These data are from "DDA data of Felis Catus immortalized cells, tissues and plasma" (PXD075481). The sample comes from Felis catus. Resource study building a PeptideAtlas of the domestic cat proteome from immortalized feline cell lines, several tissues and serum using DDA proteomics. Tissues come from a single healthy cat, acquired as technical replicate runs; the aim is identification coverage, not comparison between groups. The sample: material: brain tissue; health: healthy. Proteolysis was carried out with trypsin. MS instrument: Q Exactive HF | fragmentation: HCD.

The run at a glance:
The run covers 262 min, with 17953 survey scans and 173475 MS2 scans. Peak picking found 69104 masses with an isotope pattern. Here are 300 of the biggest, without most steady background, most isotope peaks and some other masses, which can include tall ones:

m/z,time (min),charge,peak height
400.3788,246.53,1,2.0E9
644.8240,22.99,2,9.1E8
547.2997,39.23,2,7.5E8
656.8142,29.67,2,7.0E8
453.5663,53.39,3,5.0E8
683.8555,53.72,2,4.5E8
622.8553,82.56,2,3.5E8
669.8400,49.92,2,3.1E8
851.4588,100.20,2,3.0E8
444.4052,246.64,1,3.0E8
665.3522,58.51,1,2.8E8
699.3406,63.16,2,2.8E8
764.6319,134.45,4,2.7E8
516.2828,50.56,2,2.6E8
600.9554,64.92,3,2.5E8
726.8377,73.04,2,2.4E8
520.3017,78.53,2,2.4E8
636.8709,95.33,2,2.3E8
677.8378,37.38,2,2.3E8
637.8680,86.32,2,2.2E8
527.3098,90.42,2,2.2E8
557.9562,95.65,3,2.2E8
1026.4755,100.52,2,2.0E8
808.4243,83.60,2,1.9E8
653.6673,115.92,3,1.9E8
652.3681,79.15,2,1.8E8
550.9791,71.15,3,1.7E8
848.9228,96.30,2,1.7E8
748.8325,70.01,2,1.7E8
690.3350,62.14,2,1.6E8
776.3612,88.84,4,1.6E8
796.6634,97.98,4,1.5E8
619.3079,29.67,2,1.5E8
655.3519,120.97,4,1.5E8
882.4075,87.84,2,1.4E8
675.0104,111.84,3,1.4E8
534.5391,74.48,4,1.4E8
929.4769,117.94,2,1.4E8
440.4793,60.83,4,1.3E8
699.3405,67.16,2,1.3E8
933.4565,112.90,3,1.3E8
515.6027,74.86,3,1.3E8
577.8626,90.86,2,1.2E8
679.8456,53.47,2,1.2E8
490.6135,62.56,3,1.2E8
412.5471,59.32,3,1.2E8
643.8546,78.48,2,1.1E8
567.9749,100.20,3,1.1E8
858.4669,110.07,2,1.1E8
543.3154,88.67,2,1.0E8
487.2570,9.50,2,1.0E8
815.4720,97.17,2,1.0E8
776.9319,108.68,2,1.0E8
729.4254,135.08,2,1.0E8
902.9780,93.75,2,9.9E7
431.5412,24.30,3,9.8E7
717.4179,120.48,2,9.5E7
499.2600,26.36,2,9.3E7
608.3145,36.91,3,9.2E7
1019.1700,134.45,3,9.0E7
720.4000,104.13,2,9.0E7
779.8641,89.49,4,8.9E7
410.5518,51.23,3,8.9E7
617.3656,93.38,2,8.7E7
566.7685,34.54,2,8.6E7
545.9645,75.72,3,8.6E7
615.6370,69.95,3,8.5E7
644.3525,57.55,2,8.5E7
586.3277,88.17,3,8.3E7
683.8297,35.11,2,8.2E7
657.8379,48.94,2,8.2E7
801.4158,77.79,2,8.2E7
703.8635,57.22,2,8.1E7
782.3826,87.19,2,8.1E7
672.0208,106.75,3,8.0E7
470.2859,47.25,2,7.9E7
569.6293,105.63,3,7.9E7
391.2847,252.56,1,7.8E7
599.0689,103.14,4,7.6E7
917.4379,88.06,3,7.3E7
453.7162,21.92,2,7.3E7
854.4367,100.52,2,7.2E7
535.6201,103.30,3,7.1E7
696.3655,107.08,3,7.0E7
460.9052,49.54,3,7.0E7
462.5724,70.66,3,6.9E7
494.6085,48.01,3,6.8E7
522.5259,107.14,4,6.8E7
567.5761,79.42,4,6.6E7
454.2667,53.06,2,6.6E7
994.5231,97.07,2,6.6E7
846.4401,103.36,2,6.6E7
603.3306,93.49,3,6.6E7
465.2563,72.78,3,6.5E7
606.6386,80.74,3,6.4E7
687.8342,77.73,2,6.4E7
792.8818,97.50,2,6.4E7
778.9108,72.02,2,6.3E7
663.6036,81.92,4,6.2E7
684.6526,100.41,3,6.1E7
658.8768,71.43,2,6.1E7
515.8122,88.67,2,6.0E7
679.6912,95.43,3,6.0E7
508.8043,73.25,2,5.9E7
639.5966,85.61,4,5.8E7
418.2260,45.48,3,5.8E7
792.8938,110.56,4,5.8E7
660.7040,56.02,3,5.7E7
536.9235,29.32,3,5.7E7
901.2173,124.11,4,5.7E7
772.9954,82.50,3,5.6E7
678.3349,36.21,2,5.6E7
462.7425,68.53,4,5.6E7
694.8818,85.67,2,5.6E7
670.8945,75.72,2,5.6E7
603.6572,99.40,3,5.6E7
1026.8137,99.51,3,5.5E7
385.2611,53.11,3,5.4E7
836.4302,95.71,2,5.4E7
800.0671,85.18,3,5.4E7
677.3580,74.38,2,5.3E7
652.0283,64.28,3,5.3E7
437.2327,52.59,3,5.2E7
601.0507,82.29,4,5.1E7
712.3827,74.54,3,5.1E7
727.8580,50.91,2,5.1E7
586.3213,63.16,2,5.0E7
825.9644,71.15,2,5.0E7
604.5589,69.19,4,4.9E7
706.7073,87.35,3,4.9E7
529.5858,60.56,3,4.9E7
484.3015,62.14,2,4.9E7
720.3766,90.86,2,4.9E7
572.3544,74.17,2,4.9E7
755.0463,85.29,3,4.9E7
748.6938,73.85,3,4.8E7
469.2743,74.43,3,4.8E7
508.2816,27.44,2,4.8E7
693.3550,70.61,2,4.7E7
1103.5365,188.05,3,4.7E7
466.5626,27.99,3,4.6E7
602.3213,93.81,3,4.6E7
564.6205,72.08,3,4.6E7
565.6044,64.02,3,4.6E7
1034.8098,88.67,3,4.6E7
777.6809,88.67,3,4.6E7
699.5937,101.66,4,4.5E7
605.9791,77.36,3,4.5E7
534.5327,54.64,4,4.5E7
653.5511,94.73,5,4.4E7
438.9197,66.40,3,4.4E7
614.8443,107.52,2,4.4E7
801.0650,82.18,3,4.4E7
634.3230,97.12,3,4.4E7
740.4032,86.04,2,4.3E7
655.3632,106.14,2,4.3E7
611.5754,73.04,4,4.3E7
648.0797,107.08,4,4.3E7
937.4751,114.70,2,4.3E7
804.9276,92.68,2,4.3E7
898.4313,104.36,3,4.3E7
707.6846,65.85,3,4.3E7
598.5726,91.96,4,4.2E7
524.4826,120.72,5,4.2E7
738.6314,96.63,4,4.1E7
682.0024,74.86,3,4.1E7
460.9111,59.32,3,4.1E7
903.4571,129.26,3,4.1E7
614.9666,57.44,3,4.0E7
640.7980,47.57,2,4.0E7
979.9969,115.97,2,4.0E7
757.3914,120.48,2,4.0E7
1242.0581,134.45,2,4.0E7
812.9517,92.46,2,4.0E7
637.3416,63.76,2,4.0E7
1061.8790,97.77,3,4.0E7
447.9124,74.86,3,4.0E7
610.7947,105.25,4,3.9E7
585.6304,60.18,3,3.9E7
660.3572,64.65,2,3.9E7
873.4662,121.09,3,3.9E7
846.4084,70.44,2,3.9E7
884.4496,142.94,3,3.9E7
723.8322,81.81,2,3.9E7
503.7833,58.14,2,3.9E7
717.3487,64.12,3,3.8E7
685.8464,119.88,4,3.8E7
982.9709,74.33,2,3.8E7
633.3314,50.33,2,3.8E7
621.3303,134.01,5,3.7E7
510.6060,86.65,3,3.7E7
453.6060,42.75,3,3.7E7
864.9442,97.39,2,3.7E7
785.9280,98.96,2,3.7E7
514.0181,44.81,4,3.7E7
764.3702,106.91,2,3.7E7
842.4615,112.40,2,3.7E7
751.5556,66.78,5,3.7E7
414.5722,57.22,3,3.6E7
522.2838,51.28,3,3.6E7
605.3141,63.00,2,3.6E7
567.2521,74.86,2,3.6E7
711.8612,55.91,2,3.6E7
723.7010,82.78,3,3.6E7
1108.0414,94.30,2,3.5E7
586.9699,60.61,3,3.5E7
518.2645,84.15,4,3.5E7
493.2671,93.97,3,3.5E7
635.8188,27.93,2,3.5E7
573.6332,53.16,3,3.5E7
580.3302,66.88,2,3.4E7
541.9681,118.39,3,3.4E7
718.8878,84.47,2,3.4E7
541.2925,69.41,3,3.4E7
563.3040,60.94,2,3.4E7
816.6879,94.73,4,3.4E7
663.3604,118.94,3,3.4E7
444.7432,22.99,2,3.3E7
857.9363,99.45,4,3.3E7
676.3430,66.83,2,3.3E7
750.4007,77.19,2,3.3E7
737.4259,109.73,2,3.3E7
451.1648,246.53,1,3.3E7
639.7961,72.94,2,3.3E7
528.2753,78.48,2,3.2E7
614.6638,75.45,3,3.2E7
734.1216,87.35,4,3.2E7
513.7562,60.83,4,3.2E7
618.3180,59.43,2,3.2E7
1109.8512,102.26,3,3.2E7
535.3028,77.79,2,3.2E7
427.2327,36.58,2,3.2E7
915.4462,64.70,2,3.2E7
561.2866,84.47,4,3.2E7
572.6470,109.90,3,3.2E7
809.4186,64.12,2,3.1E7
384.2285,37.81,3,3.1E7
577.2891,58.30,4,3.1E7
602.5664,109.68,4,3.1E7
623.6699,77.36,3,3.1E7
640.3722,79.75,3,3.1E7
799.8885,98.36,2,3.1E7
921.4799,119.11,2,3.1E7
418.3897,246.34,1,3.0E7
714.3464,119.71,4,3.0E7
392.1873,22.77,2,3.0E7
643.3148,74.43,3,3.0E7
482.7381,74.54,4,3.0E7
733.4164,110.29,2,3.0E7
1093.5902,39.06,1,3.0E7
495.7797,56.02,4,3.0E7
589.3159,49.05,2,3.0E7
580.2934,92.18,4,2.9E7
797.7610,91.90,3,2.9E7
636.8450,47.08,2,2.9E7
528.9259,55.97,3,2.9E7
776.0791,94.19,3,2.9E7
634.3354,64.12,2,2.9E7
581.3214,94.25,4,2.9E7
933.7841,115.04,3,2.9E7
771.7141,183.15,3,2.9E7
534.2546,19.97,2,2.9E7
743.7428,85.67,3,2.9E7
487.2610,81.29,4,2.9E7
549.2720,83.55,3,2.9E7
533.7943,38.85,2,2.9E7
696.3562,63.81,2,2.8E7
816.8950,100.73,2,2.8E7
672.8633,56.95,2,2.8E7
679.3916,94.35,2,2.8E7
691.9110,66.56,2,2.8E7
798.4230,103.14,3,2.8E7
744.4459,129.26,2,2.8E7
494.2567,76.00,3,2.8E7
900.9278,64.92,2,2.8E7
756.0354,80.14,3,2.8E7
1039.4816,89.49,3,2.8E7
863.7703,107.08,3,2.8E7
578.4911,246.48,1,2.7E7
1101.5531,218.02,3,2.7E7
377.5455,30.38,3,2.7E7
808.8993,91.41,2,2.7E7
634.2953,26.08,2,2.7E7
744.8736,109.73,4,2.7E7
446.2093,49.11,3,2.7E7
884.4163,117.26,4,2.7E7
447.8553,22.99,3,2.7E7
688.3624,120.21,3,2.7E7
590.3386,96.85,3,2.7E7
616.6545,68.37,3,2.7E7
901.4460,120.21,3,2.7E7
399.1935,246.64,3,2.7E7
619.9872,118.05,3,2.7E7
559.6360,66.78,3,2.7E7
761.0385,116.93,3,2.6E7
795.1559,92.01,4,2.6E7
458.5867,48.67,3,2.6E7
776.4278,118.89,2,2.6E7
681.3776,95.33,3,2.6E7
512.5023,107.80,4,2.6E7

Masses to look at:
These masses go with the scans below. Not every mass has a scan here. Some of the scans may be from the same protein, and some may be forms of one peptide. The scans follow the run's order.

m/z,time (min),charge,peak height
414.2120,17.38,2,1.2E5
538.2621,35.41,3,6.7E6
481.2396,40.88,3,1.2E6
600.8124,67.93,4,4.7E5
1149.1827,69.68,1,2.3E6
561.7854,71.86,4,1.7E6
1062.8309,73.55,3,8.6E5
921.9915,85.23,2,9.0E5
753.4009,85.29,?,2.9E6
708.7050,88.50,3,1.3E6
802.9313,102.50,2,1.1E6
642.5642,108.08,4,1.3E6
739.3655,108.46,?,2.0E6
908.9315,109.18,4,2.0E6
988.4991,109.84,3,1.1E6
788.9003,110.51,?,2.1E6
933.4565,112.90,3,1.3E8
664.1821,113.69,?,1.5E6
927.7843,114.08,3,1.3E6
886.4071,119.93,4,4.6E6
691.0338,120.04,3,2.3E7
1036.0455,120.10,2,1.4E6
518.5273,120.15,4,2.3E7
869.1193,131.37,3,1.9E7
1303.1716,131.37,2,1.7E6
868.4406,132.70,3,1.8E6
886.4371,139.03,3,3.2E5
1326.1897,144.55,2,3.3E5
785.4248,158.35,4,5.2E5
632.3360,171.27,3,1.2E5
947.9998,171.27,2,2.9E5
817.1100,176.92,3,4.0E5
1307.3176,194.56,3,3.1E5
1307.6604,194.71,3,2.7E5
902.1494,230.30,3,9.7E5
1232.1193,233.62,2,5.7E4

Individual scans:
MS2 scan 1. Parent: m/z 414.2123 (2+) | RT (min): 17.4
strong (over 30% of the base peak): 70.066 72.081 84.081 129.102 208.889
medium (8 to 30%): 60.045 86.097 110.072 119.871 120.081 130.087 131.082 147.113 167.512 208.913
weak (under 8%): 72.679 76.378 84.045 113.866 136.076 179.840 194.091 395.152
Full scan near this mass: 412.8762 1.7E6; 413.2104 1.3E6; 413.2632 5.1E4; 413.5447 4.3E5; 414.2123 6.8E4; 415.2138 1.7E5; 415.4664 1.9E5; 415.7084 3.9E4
Peaks accounted for: 147.113 y1; 129.102 y1-H2O; 130.087 y1-NH3; 60.045 S immonium; 84.081 K-NH3 immonium; 120.081 F immonium
Putative peptide: KC[Carbamidomethyl]SGTFK (prob. 45%); another sequence or form (prob. 55%)
Source protein: WAP four-disulfide core domain 11 (WFDC8, A0ABI8A3U2), if the peptide is right

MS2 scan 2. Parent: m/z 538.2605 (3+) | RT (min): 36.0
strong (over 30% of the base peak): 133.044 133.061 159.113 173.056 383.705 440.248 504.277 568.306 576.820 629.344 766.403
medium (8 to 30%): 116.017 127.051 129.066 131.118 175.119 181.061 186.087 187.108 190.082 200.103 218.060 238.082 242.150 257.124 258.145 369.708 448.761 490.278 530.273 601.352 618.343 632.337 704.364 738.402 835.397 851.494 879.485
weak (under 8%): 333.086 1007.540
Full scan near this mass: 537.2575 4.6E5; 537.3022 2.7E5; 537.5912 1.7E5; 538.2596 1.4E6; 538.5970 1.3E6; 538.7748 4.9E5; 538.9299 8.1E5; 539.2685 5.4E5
Peaks accounted for: 133.061 y1; 190.082 y2; 530.273 b4; 629.344 b5; 766.403 b6; 383.705 b6++; 879.485 b7; 440.248 b7++; 1007.540 b8; 504.277 b8++; 568.306 b10++; 632.337 b11++; 173.056 y2-NH3; 333.086 y3-NH3; 601.352 a5; 851.494 a7; 129.066 internal-AG; 186.087 internal-GQ; 200.103 internal-QA; 218.060 internal-C[Carbamidomethyl]G; 242.150 internal-LQ; 257.124 internal-QAG; 133.044 C(cam) immonium
Putative peptide: MREIVHLQAGQC[Carbamidomethyl]GN (prob. 50%); MREIVHIQAGQC[Carbamidomethyl]GN (prob. 50%)
The sequence fits with Ile and with Leu.
Source protein: Tubulin beta chain (TUBB2B, M3WL14)

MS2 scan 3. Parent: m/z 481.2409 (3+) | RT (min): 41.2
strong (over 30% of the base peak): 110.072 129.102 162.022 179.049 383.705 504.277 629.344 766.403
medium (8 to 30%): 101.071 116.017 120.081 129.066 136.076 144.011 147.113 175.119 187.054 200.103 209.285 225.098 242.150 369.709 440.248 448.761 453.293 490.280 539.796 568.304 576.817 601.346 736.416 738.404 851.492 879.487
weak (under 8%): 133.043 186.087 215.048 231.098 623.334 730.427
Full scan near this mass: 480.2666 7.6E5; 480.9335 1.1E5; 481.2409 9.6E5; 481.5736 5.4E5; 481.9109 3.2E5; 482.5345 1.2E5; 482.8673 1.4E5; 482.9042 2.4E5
Peaks accounted for: 179.049 y1; 629.344 b5; 766.403 b6; 383.705 b6++; 879.487 b7; 440.248 b7++; 504.277 b8++; 539.796 b9++; 568.304 b10++; 623.334 b11-H2O++; 601.346 a5; 738.404 a6; 851.492 a7; 129.066 internal-AG; 186.087 internal-GQ; 200.103 internal-QA; 242.150 internal-LQ; 101.071 Q immonium; 110.072 H immonium; 133.043 C(cam) immonium
Putative peptide: MREIVHLQAGQC[Carbamidomethyl] (prob. 50%); MREIVHIQAGQC[Carbamidomethyl] (prob. 50%)
The sequence fits with Ile and with Leu.
Source protein: Tubulin beta chain (TUBB2B, M3WL14)

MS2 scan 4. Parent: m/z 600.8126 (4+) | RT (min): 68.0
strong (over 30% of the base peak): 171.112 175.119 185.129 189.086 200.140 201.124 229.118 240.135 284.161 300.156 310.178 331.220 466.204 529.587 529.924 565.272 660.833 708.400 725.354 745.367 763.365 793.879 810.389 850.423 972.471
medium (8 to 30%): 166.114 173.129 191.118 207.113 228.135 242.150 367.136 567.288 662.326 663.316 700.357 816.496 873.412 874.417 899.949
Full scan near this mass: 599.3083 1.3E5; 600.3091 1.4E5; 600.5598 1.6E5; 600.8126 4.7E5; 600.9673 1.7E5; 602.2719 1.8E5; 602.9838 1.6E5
Peaks accounted for: 175.119 y1; 331.220 y2; 166.114 y2++; 660.833 y12++; 725.354 y13++; 793.879 y14++; 529.587 y14+++; 850.423 y15++; 567.288 y15+++; 899.949 y16++; 189.086 b2; 284.161 b3-H2O; 300.156 internal-AVE; 529.924 y14+++ isotope
Putative peptide: TSLAVEVLHESESGGSEIKDRR selected as M+1 (prob. 90%)
Source protein: Reticulon (RTN3, A0ABI8AGP9)

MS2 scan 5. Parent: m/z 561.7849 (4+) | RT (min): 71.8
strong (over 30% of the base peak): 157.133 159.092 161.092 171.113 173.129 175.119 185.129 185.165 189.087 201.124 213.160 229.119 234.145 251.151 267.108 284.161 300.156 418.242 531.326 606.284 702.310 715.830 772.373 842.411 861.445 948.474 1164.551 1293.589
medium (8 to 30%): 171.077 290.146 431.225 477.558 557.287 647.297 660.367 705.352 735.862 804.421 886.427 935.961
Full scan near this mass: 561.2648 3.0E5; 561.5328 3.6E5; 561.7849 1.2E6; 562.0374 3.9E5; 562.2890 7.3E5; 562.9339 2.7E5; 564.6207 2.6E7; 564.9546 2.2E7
Peaks accounted for: 175.119 y1; 290.146 y2; 418.242 y3; 531.326 y4; 660.367 y5; 804.421 y7; 861.445 y8; 431.225 y8++; 948.474 y9; 1164.551 y11; 1293.589 y12; 647.297 y12++; 715.830 y13++; 477.558 y13+++; 772.373 y14++; 886.427 y16++; 935.961 y17++; 189.087 b2; 171.077 b2-H2O; 284.161 b3-H2O; 161.092 a2; 157.133 internal-LA-CO; 171.113 internal-AV; 173.129 internal-SL-CO; 185.129 internal-LA; 185.165 internal-VL-CO; 201.124 internal-SL; 213.160 internal-VL; 229.119 internal-VE; 251.151 internal-LH; 267.108 internal-HE; 300.156 internal-AVE
Putative peptide: TSLAVEVLHESESGGSEIKDR selected as M+1 (prob. 99%)
Source protein: Reticulon (RTN3, A0ABI8AGP9)

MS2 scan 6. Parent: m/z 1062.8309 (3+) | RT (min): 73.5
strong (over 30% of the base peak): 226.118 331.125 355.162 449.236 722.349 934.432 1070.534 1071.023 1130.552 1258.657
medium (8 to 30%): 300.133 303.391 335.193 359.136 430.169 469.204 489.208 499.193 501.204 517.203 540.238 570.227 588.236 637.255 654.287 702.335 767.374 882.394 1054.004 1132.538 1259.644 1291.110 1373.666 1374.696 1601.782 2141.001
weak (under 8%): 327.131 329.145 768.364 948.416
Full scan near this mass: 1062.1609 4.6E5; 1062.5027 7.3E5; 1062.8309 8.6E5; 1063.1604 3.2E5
Peaks accounted for: 335.193 y3; 449.236 y4; 722.349 y6; 934.432 y8; 1130.552 y10; 1258.657 y11; 1373.666 y12; 1601.782 y14; 2141.001 y19; 1071.023 y19++; 331.125 b4; 517.203 b5; 588.236 b6; 1291.110 y23-NH3++; 499.193 b5-H2O; 570.227 b6-H2O; 489.208 a5; 226.118 internal-PQ; 329.145 internal-AQE; 355.162 internal-PQE; 359.136 internal-GDW; 430.169 internal-AGDW; 469.204 internal-PQEN; 540.238 internal-PQENA
Putative peptide: SAGDWAQESLPQENAN[Deamidated]IDKPVPDC[Carbamidomethyl]LNSTK selected as M+1 (prob. 70%); SAGDWAQESLPQEN[Deamidated]ANIDKPVPDC[Carbamidomethyl]LNSTK selected as M+1 (prob. 10%); another sequence or form (prob. 20%)
Source protein: Reticulon (RTN3, A0ABI8AGP9), if the peptide is right

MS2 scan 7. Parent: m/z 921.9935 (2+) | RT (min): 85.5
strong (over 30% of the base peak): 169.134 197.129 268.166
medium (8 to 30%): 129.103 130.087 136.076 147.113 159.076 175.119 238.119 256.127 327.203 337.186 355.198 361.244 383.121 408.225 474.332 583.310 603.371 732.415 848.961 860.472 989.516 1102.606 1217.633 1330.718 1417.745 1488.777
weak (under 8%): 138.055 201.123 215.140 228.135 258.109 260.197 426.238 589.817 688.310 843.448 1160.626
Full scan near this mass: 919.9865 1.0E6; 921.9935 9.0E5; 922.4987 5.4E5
Peaks accounted for: 147.113 y1; 260.197 y2; 361.244 y3; 474.332 y4; 603.371 y5; 732.415 y6; 860.472 y7; 989.516 y8; 1102.606 y9; 1217.633 y10; 1330.718 y11; 1417.745 y12; 1488.777 y13; 159.076 b2; 256.127 b3; 355.198 b4; 426.238 b5; 129.103 y1-H2O; 130.087 y1-NH3; 843.448 y7-NH3; 238.119 b3-H2O; 337.186 b4-H2O; 408.225 b5-H2O; 228.135 a3; 327.203 a4; 169.134 internal-PV-CO; 197.129 internal-PV; 201.123 internal-SL; 215.140 internal-LT; 258.109 internal-EQ; 268.166 internal-PVA; 583.310 internal-PVASLD
Putative peptide: GTPVASLDLEQEELTIK (prob. 99%)
Source protein: Reticulon (RTN3, A0ABI8AGP9)

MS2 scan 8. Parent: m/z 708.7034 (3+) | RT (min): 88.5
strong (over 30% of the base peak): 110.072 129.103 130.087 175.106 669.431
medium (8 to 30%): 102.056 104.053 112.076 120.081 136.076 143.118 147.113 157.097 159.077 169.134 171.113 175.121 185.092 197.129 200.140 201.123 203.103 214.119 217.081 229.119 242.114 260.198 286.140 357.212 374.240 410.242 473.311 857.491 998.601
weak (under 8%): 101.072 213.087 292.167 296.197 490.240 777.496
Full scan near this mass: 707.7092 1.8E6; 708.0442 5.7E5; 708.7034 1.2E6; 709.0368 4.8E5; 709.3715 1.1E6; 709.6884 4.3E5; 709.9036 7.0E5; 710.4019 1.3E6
Peaks accounted for: 147.113 y1; 260.198 y2; 374.240 y3; 473.311 y4; 669.431 y6; 203.103 b2; 129.103 y1-H2O; 130.087 y1-NH3; 357.212 y3-NH3; 185.092 b2-H2O; 242.114 b3-H2O; 175.106 a2; 143.118 internal-GL-CO; 159.077 internal-TG; 169.134 internal-PV-CO; 171.113 internal-GL; 197.129 internal-PV; 201.123 internal-LD-CO; 214.119 internal-VN; 217.081 internal-SE; 229.119 internal-LD; 286.140 internal-GLD; 292.167 internal-YK; 296.197 internal-PVV; 410.242 internal-PVVN; 102.056 E immonium; 104.053 M immonium; 136.076 Y immonium
Putative peptide: TTGLDMSEYKSEIPVVNLK (prob. 90%)
Source protein: Reticulon (RTN3, A0ABI8AGP9)

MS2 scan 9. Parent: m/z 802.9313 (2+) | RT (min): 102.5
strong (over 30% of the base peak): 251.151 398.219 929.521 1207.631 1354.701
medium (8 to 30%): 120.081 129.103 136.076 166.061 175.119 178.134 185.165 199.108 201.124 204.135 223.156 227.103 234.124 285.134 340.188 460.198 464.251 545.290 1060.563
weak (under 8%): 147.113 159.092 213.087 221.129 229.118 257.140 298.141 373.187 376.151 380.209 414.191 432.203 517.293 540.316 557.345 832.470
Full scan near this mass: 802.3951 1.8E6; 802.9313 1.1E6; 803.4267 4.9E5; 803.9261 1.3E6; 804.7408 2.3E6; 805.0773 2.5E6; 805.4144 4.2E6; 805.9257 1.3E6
Peaks accounted for: 175.119 y1; 557.345 y5; 832.470 y8; 929.521 y9; 1060.563 y10; 1207.631 y11; 1354.701 y12; 251.151 b2; 398.219 b3; 545.290 b4; 540.316 y5-NH3; 380.209 b3-H2O; 223.156 a2; 517.293 a4; 257.140 internal-HF-CO; 285.134 internal-HF; 373.187 internal-PGFA; 432.203 internal-HFF; 120.081 F immonium
Putative peptide: LHFFMPGFAPLTAR (prob. 99%)
Source protein: a variant or close relative of Tubulin beta chain (TUBB2B, M3WL14)

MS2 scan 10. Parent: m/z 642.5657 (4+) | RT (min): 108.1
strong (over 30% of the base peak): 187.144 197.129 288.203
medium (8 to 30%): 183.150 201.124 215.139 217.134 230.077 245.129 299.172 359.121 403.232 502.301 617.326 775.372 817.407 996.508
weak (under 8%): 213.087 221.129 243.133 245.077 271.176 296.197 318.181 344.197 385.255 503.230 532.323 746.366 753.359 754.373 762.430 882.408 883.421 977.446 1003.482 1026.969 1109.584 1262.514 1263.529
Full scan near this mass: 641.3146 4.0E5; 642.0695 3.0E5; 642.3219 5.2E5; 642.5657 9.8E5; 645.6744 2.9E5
Peaks accounted for: nothing assigned
Putative peptide: no peptide assigned

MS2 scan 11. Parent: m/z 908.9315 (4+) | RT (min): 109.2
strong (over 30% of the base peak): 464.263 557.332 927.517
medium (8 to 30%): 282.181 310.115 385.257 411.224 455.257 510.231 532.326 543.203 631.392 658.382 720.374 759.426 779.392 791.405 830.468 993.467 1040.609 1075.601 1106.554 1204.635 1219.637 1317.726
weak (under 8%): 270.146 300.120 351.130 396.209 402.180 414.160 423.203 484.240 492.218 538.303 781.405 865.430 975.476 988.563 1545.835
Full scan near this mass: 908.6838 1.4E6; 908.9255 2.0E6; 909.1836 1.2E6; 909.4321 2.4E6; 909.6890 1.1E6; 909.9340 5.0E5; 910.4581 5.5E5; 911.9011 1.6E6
Peaks accounted for: 385.257 y3; 532.326 y4; 631.392 y5; 988.563 y8; 1075.601 y9; 538.303 y9++; 1204.635 y10; 1317.726 y11; 1545.835 y13; 865.430 y23+++; 975.476 y26+++; 300.120 b3-H2O; 414.160 b4-H2O; 543.203 b5-H2O; 402.180 internal-GSWA
Putative peptide: ESTNEFGSWAMNTDKETSADILESNDKVFPLR selected as M+1 (prob. 75%); ESTNEFGSWAMN[Deamidated]TDKETSADILESNDKVFPLR (prob. 10%)
The extra dalton could be deamidation or an isotope peak.
Source protein: Reticulon (RTN3, A0ABI8AGP9)
Probable second peptide in the scan: GHDLSPLASDILTNTSGSMDEGDDYLPATTPALEK, charge 4, m/z 908.68; its peaks: 310.115 b3; 423.203 b4; 510.231 b5; 557.332 y5; 658.382 y6; 720.374 b7; 759.426 y7; 791.405 b8; 830.468 y8; 927.517 y9; 993.467 b10; 1040.609 y10; 1106.554 b11; 1219.637 b12

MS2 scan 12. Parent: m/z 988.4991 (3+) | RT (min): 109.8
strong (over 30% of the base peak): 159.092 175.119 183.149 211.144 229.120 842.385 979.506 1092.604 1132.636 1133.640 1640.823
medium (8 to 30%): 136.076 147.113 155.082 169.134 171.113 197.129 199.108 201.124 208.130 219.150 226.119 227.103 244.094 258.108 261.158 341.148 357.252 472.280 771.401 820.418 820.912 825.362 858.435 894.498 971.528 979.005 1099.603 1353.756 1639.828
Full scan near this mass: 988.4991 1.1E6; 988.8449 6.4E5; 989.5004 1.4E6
Peaks accounted for: 175.119 y1; 894.498 y8; 1092.604 y10; 341.148 internal-PDQ; 136.076 Y immonium; 159.092 W immonium
Putative peptide: EKYLTWGPLQEPDQSVPTFATTSVLR (prob. 60%); another sequence or form (prob. 40%)
Source protein: IgA constant region (A0A291NGR8), if the peptide is right

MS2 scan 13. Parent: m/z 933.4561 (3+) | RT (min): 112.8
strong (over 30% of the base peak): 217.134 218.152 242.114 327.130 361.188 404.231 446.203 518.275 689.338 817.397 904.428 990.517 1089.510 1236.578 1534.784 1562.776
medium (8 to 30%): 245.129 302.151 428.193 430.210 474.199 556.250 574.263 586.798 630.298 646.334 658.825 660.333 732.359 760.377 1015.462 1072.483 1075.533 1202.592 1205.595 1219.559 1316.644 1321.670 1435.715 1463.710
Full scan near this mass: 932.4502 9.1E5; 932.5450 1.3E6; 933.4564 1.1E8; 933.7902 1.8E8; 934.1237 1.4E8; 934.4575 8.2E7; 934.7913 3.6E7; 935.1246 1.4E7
Peaks accounted for: 218.152 y2; 404.231 y3; 518.275 y4; 689.338 y6; 760.377 y7; 817.397 y8; 904.428 y9; 1089.510 y11; 1236.578 y12; 1205.595 y22++; 242.114 b3; 446.203 b5; 574.263 b6; 990.517 b9; 1202.592 b11; 1316.644 b12; 658.825 b12++; 1463.710 b13; 732.359 b13++; 1562.776 b14; 1015.462 y10-NH3; 1072.483 y11-NH3; 1219.559 y12-NH3; 428.193 b5-H2O; 556.250 b6-H2O; 1435.715 a13; 1534.784 a14; 217.134 internal-PF-CO; 245.129 internal-PF; 302.151 internal-GPF; 327.130 internal-PDN; 361.188 internal-NFV; 430.210 internal-PFGQ; 474.199 internal-PDNF
Putative peptide: SGPFGQIFRPDNFVFGQSGAGNNWAK (prob. 99%)
Source protein: Tubulin beta chain (TUBB2B, M3WL14)

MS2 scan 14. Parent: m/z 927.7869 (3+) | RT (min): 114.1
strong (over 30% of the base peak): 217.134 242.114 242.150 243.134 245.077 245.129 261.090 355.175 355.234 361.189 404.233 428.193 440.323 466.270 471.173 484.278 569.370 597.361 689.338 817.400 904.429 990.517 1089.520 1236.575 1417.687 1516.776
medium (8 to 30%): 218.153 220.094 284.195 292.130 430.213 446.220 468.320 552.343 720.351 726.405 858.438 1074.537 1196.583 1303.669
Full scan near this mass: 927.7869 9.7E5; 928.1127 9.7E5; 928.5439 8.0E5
Peaks accounted for: 218.153 y2; 404.233 y3; 689.338 y6; 817.400 y8; 904.429 y9; 1089.520 y11; 1236.575 y12; 242.114 b3; 990.517 b9; 428.193 b5-H2O; 430.213 internal-PFGQ
Putative peptide: SGPFGQIFRPDN[Ammonia-loss]FVFGQSGAGNNWAK (prob. 35%); another sequence or form (prob. 65%)
Source protein: Tubulin beta chain (TUBB2B, M3WL14), if the peptide is right

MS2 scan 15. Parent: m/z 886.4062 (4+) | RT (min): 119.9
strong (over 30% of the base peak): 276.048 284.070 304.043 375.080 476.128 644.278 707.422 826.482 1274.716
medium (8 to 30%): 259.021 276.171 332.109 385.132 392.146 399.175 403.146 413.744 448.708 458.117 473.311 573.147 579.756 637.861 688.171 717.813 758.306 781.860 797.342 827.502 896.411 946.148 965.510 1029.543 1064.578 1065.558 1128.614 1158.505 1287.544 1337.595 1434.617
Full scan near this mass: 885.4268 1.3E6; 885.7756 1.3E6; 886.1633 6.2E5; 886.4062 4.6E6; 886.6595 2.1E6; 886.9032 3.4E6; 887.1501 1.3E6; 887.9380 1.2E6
Peaks accounted for: nothing assigned
Putative peptide: no confident match

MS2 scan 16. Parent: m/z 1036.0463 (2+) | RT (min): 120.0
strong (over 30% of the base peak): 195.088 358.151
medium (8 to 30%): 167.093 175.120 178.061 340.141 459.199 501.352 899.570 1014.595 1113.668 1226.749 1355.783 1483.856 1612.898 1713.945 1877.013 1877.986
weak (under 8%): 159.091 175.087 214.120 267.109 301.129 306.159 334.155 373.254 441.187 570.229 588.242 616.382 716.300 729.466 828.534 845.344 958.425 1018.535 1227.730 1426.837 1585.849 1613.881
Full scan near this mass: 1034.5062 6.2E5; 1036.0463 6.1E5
Peaks accounted for: 501.352 y4; 616.382 y5; 729.466 y6; 828.534 y7; 899.570 y8; 1014.595 y9; 1113.668 y10; 1226.749 y11; 1355.783 y12; 1426.837 y13; 1483.856 y14; 1612.898 y15; 1713.945 y16; 1877.013 y17; 195.088 b2; 358.151 b3; 459.199 b4; 588.242 b5; 716.300 b7; 845.344 b8; 958.425 b9; 340.141 b3-H2O; 441.187 b4-H2O; 570.229 b5-H2O; 167.093 a2; 301.129 internal-HY
Putative peptide: GHYTEGAELVDAVLDVVRK (prob. 99%)
Source protein: a variant or close relative of Tubulin beta chain (TUBB2B, M3WL14)

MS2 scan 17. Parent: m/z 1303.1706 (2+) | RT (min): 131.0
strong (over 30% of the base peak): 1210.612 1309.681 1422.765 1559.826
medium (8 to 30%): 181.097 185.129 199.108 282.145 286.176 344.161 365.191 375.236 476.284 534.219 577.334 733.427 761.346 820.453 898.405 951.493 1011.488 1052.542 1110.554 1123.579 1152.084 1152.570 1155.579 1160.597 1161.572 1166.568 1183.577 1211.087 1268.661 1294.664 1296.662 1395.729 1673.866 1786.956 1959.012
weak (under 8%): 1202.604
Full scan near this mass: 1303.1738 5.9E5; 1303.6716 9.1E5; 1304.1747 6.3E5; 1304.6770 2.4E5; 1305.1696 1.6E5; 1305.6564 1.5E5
Peaks accounted for: 375.236 y3; 476.284 y4; 577.334 y5; 733.427 y7; 820.453 y8; 951.493 y9; 1052.542 y10; 1210.612 y23++; 185.129 b2
Putative peptide: LAAPSYGDLN[Deamidated]HLVSLTMSGVTTSLR selected as M+1 (prob. 85%); another sequence or form (prob. 15%)
Source protein: a variant or close relative of Tubulin beta chain (TUBB2B, M3WL14)

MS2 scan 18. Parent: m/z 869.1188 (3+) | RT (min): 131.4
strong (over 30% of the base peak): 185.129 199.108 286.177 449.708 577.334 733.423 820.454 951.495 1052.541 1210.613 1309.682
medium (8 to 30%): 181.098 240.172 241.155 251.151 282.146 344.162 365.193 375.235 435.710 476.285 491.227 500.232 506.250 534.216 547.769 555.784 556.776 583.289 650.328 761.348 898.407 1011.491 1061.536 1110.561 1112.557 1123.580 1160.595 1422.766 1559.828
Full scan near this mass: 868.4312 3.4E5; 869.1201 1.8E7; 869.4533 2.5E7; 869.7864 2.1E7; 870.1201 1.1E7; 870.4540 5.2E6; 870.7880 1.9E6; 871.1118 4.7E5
Peaks accounted for: 375.235 y3; 476.285 y4; 577.334 y5; 733.423 y7; 820.454 y8; 951.495 y9; 1052.541 y10; 1210.613 y23++; 185.129 b2; 251.151 internal-HL
Putative peptide: LAAPSYGDLN[Deamidated]HLVSLTMSGVTTSLR selected as M+1 (prob. 80%); LAAPSYGDLNHLVSLTMSGVTTSLR selected as M+2 (prob. 5%)
The extra dalton could be deamidation or an isotope peak.
Source protein: a variant or close relative of Tubulin beta chain (TUBB2B, M3WL14)

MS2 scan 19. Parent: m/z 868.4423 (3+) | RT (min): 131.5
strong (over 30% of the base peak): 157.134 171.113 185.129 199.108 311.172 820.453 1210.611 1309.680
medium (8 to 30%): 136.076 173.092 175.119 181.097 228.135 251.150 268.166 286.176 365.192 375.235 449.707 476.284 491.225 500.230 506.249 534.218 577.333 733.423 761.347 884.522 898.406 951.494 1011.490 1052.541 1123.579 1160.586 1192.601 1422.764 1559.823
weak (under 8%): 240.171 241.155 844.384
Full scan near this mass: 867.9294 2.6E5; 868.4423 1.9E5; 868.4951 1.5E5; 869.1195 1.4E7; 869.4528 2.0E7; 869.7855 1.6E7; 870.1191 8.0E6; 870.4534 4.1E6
Peaks accounted for: 175.119 y1; 375.235 y3; 476.284 y4; 577.333 y5; 733.423 y7; 820.453 y8; 951.494 y9; 1052.541 y10; 185.129 b2; 157.134 a2; 228.135 internal-LN; 251.150 internal-HL; 365.192 internal-LNH; 136.076 Y immonium
Putative peptide: LAAPSYGDLNHLVSLTMSGVTTSLR (prob. 90%)
Source protein: a variant or close relative of Tubulin beta chain (TUBB2B, M3WL14)

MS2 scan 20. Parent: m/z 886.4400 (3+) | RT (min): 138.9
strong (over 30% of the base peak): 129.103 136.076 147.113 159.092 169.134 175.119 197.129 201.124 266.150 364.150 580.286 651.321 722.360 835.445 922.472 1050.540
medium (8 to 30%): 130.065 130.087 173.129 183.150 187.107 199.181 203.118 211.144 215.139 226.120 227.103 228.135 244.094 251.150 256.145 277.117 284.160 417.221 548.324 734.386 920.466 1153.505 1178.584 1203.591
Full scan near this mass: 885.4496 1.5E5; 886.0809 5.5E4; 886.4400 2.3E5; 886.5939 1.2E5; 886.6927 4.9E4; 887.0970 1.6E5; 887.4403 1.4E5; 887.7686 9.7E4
Peaks accounted for: 175.119 y1; 417.221 y3; 580.286 y4; 651.321 y5; 722.360 y6; 835.445 y7; 922.472 y8; 1050.540 y9; 1178.584 y10; 364.150 b3; 266.150 internal-PVS-H2O; 284.160 internal-PVS; 136.076 Y immonium
Putative peptide: FTDLFENMVPVSVQQSLAAYNQR (prob. 90%)
Source protein: BRO1 domain-containing protein (PDCD6IP, A0ABI7WEA7)

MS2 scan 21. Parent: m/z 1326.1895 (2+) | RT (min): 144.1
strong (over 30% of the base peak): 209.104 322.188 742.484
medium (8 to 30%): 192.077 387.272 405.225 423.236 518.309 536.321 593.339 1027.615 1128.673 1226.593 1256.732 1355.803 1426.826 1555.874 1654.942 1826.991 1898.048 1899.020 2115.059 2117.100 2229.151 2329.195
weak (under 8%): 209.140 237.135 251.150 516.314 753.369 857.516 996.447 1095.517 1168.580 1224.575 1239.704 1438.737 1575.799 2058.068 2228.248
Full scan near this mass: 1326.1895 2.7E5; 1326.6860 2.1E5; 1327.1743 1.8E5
Peaks accounted for: 1226.593 y12; 1438.737 y14; 1575.799 y15; 1168.580 y22++
Putative peptide: LTTPTYGDLNHLVSATM[Oxidation]SGVTTSLR (prob. 60%); another sequence or form (prob. 40%)
Source protein: a variant or close relative of Tubulin beta chain (TUBB2B, M3WL14), if the peptide is right

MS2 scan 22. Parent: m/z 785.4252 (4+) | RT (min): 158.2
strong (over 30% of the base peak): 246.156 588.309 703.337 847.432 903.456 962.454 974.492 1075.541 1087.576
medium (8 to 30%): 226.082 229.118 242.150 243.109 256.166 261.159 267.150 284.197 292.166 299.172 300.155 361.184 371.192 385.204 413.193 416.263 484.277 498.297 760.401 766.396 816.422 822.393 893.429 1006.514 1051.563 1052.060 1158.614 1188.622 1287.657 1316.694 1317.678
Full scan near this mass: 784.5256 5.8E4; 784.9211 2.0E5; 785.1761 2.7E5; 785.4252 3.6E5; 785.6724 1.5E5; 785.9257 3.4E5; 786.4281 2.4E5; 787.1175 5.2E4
Peaks accounted for: 246.156 y2; 361.184 y3; 760.401 y7; 847.432 y8; 962.454 y9; 1075.541 y10; 1188.622 y11; 1316.694 y12; 1051.563 y19++; 299.172 b3; 1052.060 y19++ isotope
Putative peptide: LANQFAVYKPVTDLFLQLLDSGKVDDAR selected as M+2 (prob. 70%); LAN[Deamidated]QFAVYKPVTDLFLQLLDSGKVDDAR selected as M+1 (prob. 10%); another sequence or form (prob. 20%)
The extra dalton could be deamidation or an isotope peak.
Source protein: PROP1-like PPR domain-containing protein (LRPPRC, A0ABI7XU63), if the peptide is right

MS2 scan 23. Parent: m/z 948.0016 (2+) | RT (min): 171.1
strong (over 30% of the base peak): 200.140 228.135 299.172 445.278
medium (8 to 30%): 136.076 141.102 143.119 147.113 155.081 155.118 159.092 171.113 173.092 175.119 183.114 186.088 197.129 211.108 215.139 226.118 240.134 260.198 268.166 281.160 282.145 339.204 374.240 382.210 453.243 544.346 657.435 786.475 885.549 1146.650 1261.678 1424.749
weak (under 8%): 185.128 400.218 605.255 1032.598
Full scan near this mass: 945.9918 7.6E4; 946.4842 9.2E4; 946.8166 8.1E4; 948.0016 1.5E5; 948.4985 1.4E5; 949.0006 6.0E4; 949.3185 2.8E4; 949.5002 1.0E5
Peaks accounted for: 147.113 y1; 260.198 y2; 374.240 y3; 445.278 y4; 544.346 y5; 657.435 y6; 786.475 y7; 885.549 y8; 1032.598 y9; 1146.650 y10; 1261.678 y11; 1424.749 y12; 228.135 b2; 299.172 b3; 400.218 b4; 211.108 b2-NH3; 281.160 b3-H2O; 282.145 b3-NH3; 382.210 b4-H2O; 453.243 b5-H2O; 200.140 a2; 143.119 internal-VA-CO; 155.081 internal-AT-H2O; 171.113 internal-VA; 173.092 internal-AT; 185.128 internal-LA; 186.088 internal-AN; 136.076 Y immonium
Putative peptide: NLATAYDNFVELVANLK (prob. 99%)
Source protein: BRO1 domain-containing protein (PDCD6IP, A0ABI7WEA7)

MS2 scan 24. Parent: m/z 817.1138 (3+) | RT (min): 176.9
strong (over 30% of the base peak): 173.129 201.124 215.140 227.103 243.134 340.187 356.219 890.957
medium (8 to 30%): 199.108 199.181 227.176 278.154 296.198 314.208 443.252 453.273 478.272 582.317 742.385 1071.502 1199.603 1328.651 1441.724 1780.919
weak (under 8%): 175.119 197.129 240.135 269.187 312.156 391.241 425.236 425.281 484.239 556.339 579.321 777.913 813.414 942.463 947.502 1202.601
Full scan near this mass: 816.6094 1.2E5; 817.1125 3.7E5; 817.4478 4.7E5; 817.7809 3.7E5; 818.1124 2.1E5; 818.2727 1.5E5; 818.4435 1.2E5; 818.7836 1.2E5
Peaks accounted for: 278.154 y2; 391.241 y3; 478.272 y4; 579.321 y5; 742.385 y6; 813.414 y7; 942.463 y8; 1071.502 y9; 1199.603 y10; 1328.651 y11; 1441.724 y12; 777.913 y13++; 1780.919 y15; 890.957 y15++; 947.502 y16++; 201.124 b2; 314.208 b3; 443.252 b4; 556.339 b5; 296.198 b3-H2O; 425.236 b4-H2O; 173.129 a2; 199.108 internal-PE-CO; 199.181 internal-LL-CO; 215.140 internal-LE-CO; 227.103 internal-PE; 227.176 internal-LL; 243.134 internal-LE; 340.187 internal-IPE; 356.219 internal-LLE; 453.273 internal-ELIP; 582.317 internal-PELIE
Putative peptide: SLLELIPELIEKEEAYTSIMK (prob. 99%)
Source protein: PROP1-like PPR domain-containing protein (LRPPRC, A0ABI7XU63)

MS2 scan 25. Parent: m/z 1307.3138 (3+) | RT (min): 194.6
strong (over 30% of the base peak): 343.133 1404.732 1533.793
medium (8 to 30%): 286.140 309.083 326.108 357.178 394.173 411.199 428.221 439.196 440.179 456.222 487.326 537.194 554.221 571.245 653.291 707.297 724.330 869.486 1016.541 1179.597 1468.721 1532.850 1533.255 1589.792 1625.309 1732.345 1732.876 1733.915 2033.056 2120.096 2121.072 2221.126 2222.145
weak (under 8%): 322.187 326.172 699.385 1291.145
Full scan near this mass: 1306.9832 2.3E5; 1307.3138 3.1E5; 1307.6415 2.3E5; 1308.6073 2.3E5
Peaks accounted for: 322.187 y2; 699.385 y5; 869.486 y7; 1016.541 y8; 1179.597 y9; 1404.732 y11; 1532.850 y12; 2033.056 y17; 2120.096 y18; 2221.126 y19; 1468.721 y25++; 1533.255 y26++; 1589.792 y27++; 1625.309 y28++; 1732.345 y30++; 343.133 b3; 456.222 b4; 571.245 b5; 326.108 b3-NH3; 439.196 b4-NH3; 554.221 b5-NH3; 653.291 b6-NH3; 724.330 b7-NH3; 286.140 internal-DVA; 357.178 internal-IEN; 2222.145 y19 isotope
Putative peptide: NNNIDVAIENIEN[Deamidated]MLTSGNETVKPQYFGLTYLFR selected as M+1 (prob. 40%); NNNIDVAIEN[Deamidated]IENMLTSGNETVKPQYFGLTYLFR selected as M+1 (prob. 40%); NNNIDVAIENIENMLTSGN[Deamidated]ETVKPQYFGLTYLFR selected as M+1 (prob. 5%)
Source protein: PROP1-like PPR domain-containing protein (LRPPRC, A0ABI7XU63)

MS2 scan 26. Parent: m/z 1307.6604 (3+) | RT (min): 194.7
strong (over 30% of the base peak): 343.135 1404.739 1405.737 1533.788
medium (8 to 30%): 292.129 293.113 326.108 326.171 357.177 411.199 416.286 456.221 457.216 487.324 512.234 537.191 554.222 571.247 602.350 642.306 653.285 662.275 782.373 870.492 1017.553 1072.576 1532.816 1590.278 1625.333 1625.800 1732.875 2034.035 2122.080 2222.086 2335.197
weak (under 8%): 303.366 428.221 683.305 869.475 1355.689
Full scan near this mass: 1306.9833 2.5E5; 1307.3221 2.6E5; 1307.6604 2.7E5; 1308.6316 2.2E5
Peaks accounted for: 869.475 y7; 1404.739 y11; 1532.816 y12; 2034.035 y17; 2222.086 y19; 2335.197 y20; 1625.333 y28++; 343.135 b3; 456.221 b4; 571.247 b5; 326.108 b3-NH3; 554.222 b5-NH3; 653.285 b6-NH3; 357.177 internal-IEN; 1405.737 y11 isotope
Putative peptide: NNNIDVAIENIENMLTSGN[Deamidated]ETVKPQYFGLTYLFR selected as M+2 (prob. 85%); another sequence or form (prob. 15%)
Source protein: PROP1-like PPR domain-containing protein (LRPPRC, A0ABI7XU63)

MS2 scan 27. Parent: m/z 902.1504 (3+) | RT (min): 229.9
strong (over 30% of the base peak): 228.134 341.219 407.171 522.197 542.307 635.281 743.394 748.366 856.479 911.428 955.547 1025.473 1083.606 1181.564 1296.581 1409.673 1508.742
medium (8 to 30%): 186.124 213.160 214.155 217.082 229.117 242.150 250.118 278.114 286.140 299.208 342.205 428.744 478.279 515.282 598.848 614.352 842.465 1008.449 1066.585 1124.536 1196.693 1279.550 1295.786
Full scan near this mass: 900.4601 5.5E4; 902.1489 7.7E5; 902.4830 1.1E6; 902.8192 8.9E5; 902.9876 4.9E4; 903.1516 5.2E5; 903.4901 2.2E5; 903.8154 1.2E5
Peaks accounted for: 407.171 y3; 522.197 y4; 635.281 y5; 748.366 y6; 911.428 y7; 1025.473 y8; 1124.536 y9; 1181.564 y10; 1296.581 y11; 1409.673 y12; 1508.742 y13; 299.208 b3; 515.282 b5; 614.352 b6; 743.394 b7; 856.479 b8; 428.744 b8++; 955.547 b9; 478.279 b9++; 1083.606 b10; 542.307 b10++; 1196.693 b11; 598.848 b11++; 1008.449 y8-NH3; 1066.585 b10-NH3; 186.124 internal-GK; 213.160 internal-LV; 214.155 internal-QL-CO; 217.082 internal-SE; 228.134 internal-VQ; 229.117 internal-EV; 242.150 internal-QL; 250.118 internal-NY-CO; 278.114 internal-NY; 286.140 internal-IDG; 341.219 internal-LVQ; 342.205 internal-VEL
Putative peptide: LGKSEVELVQLVIDGVNYLIDCER (prob. 99%)
Source protein: Creatine kinase U-type, mitochondrial (CKMT1B, A0ABI8ACG5)

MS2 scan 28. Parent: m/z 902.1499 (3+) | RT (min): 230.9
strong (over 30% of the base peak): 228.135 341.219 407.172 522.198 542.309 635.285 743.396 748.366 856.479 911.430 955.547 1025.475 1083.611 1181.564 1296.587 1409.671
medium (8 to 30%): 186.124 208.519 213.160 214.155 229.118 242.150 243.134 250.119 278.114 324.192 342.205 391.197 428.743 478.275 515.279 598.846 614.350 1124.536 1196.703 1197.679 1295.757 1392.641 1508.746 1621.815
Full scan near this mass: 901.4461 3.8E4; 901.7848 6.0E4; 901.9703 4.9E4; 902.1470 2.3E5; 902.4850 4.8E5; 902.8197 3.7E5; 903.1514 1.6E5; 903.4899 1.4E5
Same precursor as scan 27. Recurring here: that scan's y6, y7, y8, y9, y10, y11, y12 and y13.
Peaks accounted for: 407.172 y3; 522.198 y4; 635.285 y5; 748.366 y6; 911.430 y7; 1025.475 y8; 1124.536 y9; 1181.564 y10; 1296.587 y11; 1409.671 y12; 1508.746 y13; 1621.815 y14; 515.279 b5; 614.350 b6; 743.396 b7; 856.479 b8; 428.743 b8++; 955.547 b9; 478.275 b9++; 1083.611 b10; 542.309 b10++; 1196.703 b11; 598.846 b11++; 1295.757 b12; 1392.641 y12-NH3; 186.124 internal-GK; 213.160 internal-LV; 214.155 internal-QL-CO; 228.135 internal-VQ; 229.118 internal-EV; 242.150 internal-QL; 243.134 internal-EL; 250.119 internal-NY-CO; 278.114 internal-NY; 324.192 internal-VEL-H2O; 341.219 internal-LVQ; 342.205 internal-VEL; 391.197 internal-NYL
Putative peptide: LGKSEVELVQLVIDGVNYLIDCER (prob. 99%)
Source protein: Creatine kinase U-type, mitochondrial (CKMT1B, A0ABI8ACG5)

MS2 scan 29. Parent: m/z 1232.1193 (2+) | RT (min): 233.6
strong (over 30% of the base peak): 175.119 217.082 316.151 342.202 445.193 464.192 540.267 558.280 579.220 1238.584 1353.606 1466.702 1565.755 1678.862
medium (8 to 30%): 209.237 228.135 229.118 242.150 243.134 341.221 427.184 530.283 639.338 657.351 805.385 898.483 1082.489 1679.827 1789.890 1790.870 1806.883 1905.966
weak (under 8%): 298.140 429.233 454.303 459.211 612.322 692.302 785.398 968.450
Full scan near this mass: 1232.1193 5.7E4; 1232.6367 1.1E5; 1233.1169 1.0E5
Peaks accounted for: 175.119 y1; 464.192 y3; 579.220 y4; 692.302 y5; 805.385 y6; 968.450 y7; 1082.489 y8; 1238.584 y10; 1353.606 y11; 1466.702 y12; 1565.755 y13; 1678.862 y14; 1806.883 y15; 1905.966 y16; 217.082 b2; 316.151 b3; 445.193 b4; 558.280 b5; 657.351 b6; 785.398 b7; 898.483 b8; 1789.890 y15-NH3; 298.140 b3-H2O; 427.184 b4-H2O; 540.267 b5-H2O; 639.338 b6-H2O; 530.283 a5; 228.135 internal-VQ; 229.118 internal-EV; 242.150 internal-QL; 243.134 internal-EL; 341.221 internal-LVQ; 342.202 internal-VEL; 454.303 internal-LVQL
Putative peptide: SEVELVQLVIDGVNYLIDC[Carbamidomethyl]ER (prob. 99%)
Source protein: Creatine kinase U-type, mitochondrial (CKMT1B, A0ABI8ACG5)

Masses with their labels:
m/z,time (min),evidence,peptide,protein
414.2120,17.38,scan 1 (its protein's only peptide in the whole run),KC[Carbamidomethyl]SGTFK (only a guess),"WFDC8, if the peptide is right (rests on one peptide)"
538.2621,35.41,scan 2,MREIVHLQAGQC[Carbamidomethyl]GN (I or L uncertain),TUBB2B
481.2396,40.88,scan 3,MREIVHLQAGQC[Carbamidomethyl] (I or L uncertain),TUBB2B
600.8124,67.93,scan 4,TSLAVEVLHESESGGSEIKDRR selected as M+1,RTN3
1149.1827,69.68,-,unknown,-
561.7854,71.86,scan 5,TSLAVEVLHESESGGSEIKDR selected as M+1,RTN3
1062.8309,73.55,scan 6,SAGDWAQESLPQENAN[Deamidated]IDKPVPDC[Carbamidomethyl]LNSTK selected as M+1 (uncertain),"RTN3, if the peptide is right"
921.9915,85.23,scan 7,GTPVASLDLEQEELTIK,RTN3
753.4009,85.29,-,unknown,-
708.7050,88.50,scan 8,TTGLDMSEYKSEIPVVNLK,RTN3
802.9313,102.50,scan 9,LHFFMPGFAPLTAR,a variant or close relative of TUBB2B
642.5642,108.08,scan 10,unknown,-
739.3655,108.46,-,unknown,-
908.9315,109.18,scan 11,ESTNEFGSWAMNTDKETSADILESNDKVFPLR selected as M+1 (uncertain),RTN3
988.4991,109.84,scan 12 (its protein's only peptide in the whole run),EKYLTWGPLQEPDQSVPTFATTSVLR (uncertain),"IgA constant region (A0A291NGR8), if the peptide is right (rests on one peptide)"
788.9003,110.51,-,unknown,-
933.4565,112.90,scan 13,SGPFGQIFRPDNFVFGQSGAGNNWAK,TUBB2B
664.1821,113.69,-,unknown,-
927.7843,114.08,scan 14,SGPFGQIFRPDN[Ammonia-loss]FVFGQSGAGNNWAK (only a guess),"TUBB2B, if the peptide is right"
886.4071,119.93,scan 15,unknown,-
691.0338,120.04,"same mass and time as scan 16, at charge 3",GHYTEGAELVDAVLDVVRK,a variant or close relative of TUBB2B
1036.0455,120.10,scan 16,GHYTEGAELVDAVLDVVRK,a variant or close relative of TUBB2B
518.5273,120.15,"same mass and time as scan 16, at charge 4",GHYTEGAELVDAVLDVVRK,a variant or close relative of TUBB2B
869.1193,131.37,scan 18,LAAPSYGDLN[Deamidated]HLVSLTMSGVTTSLR selected as M+1 (uncertain),a variant or close relative of TUBB2B
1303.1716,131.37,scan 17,LAAPSYGDLN[Deamidated]HLVSLTMSGVTTSLR selected as M+1,a variant or close relative of TUBB2B
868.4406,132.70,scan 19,LAAPSYGDLNHLVSLTMSGVTTSLR,a variant or close relative of TUBB2B
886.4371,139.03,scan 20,FTDLFENMVPVSVQQSLAAYNQR,PDCD6IP
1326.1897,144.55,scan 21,LTTPTYGDLNHLVSATM[Oxidation]SGVTTSLR (uncertain),"a variant or close relative of TUBB2B, if the peptide is right"
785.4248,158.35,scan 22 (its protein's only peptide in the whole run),LANQFAVYKPVTDLFLQLLDSGKVDDAR selected as M+2 (uncertain),"LRPPRC, if the peptide is right (rests on one peptide)"
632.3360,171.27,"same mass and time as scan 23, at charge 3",NLATAYDNFVELVANLK,PDCD6IP
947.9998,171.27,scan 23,NLATAYDNFVELVANLK,PDCD6IP
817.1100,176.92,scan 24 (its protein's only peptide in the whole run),SLLELIPELIEKEEAYTSIMK,LRPPRC (rests on one peptide)
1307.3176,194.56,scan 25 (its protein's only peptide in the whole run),NNNIDVAIENIEN[Deamidated]MLTSGNETVKPQYFGLTYLFR selected as M+1 (uncertain),LRPPRC (rests on one peptide)
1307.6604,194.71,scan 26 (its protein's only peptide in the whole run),NNNIDVAIENIENMLTSGN[Deamidated]ETVKPQYFGLTYLFR selected as M+2,LRPPRC (rests on one peptide)
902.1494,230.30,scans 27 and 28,LGKSEVELVQLVIDGVNYLIDCER,CKMT1B
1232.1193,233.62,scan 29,SEVELVQLVIDGVNYLIDC[Carbamidomethyl]ER,CKMT1B

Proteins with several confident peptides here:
- Scans 2, 3, 9, 13, 16, 17, 18 and 19: 6 peptides of Tubulin beta chain (TUBB2B, M3WL14) or of its close relatives. Scans 14 and 21 may belong here too.
- Scans 4, 5, 7, 8 and 11: 5 peptides of Reticulon (RTN3, A0ABI8AGP9). These scans cover residues 267-298, 361-379, 692-713 and 736-752 of its 1040 residues. Scan 6 may belong here too.
- Scans 20 and 23: 2 peptides of BRO1 domain-containing protein (PDCD6IP, A0ABI7WEA7). These scans cover residues 351-373 and 655-671 of its 890 residues.
- Scans 24, 25 and 26: 2 peptides of PROP1-like PPR domain-containing protein (LRPPRC, A0ABI7XU63). These scans cover residues 1200-1233 and 1316-1336 of its 1404 residues. Scan 22 may belong here too.
- Scans 27, 28 and 29: 2 peptides of Creatine kinase U-type, mitochondrial (CKMT1B, A0ABI8ACG5). These scans cover residues 375-398 of its 417 residues.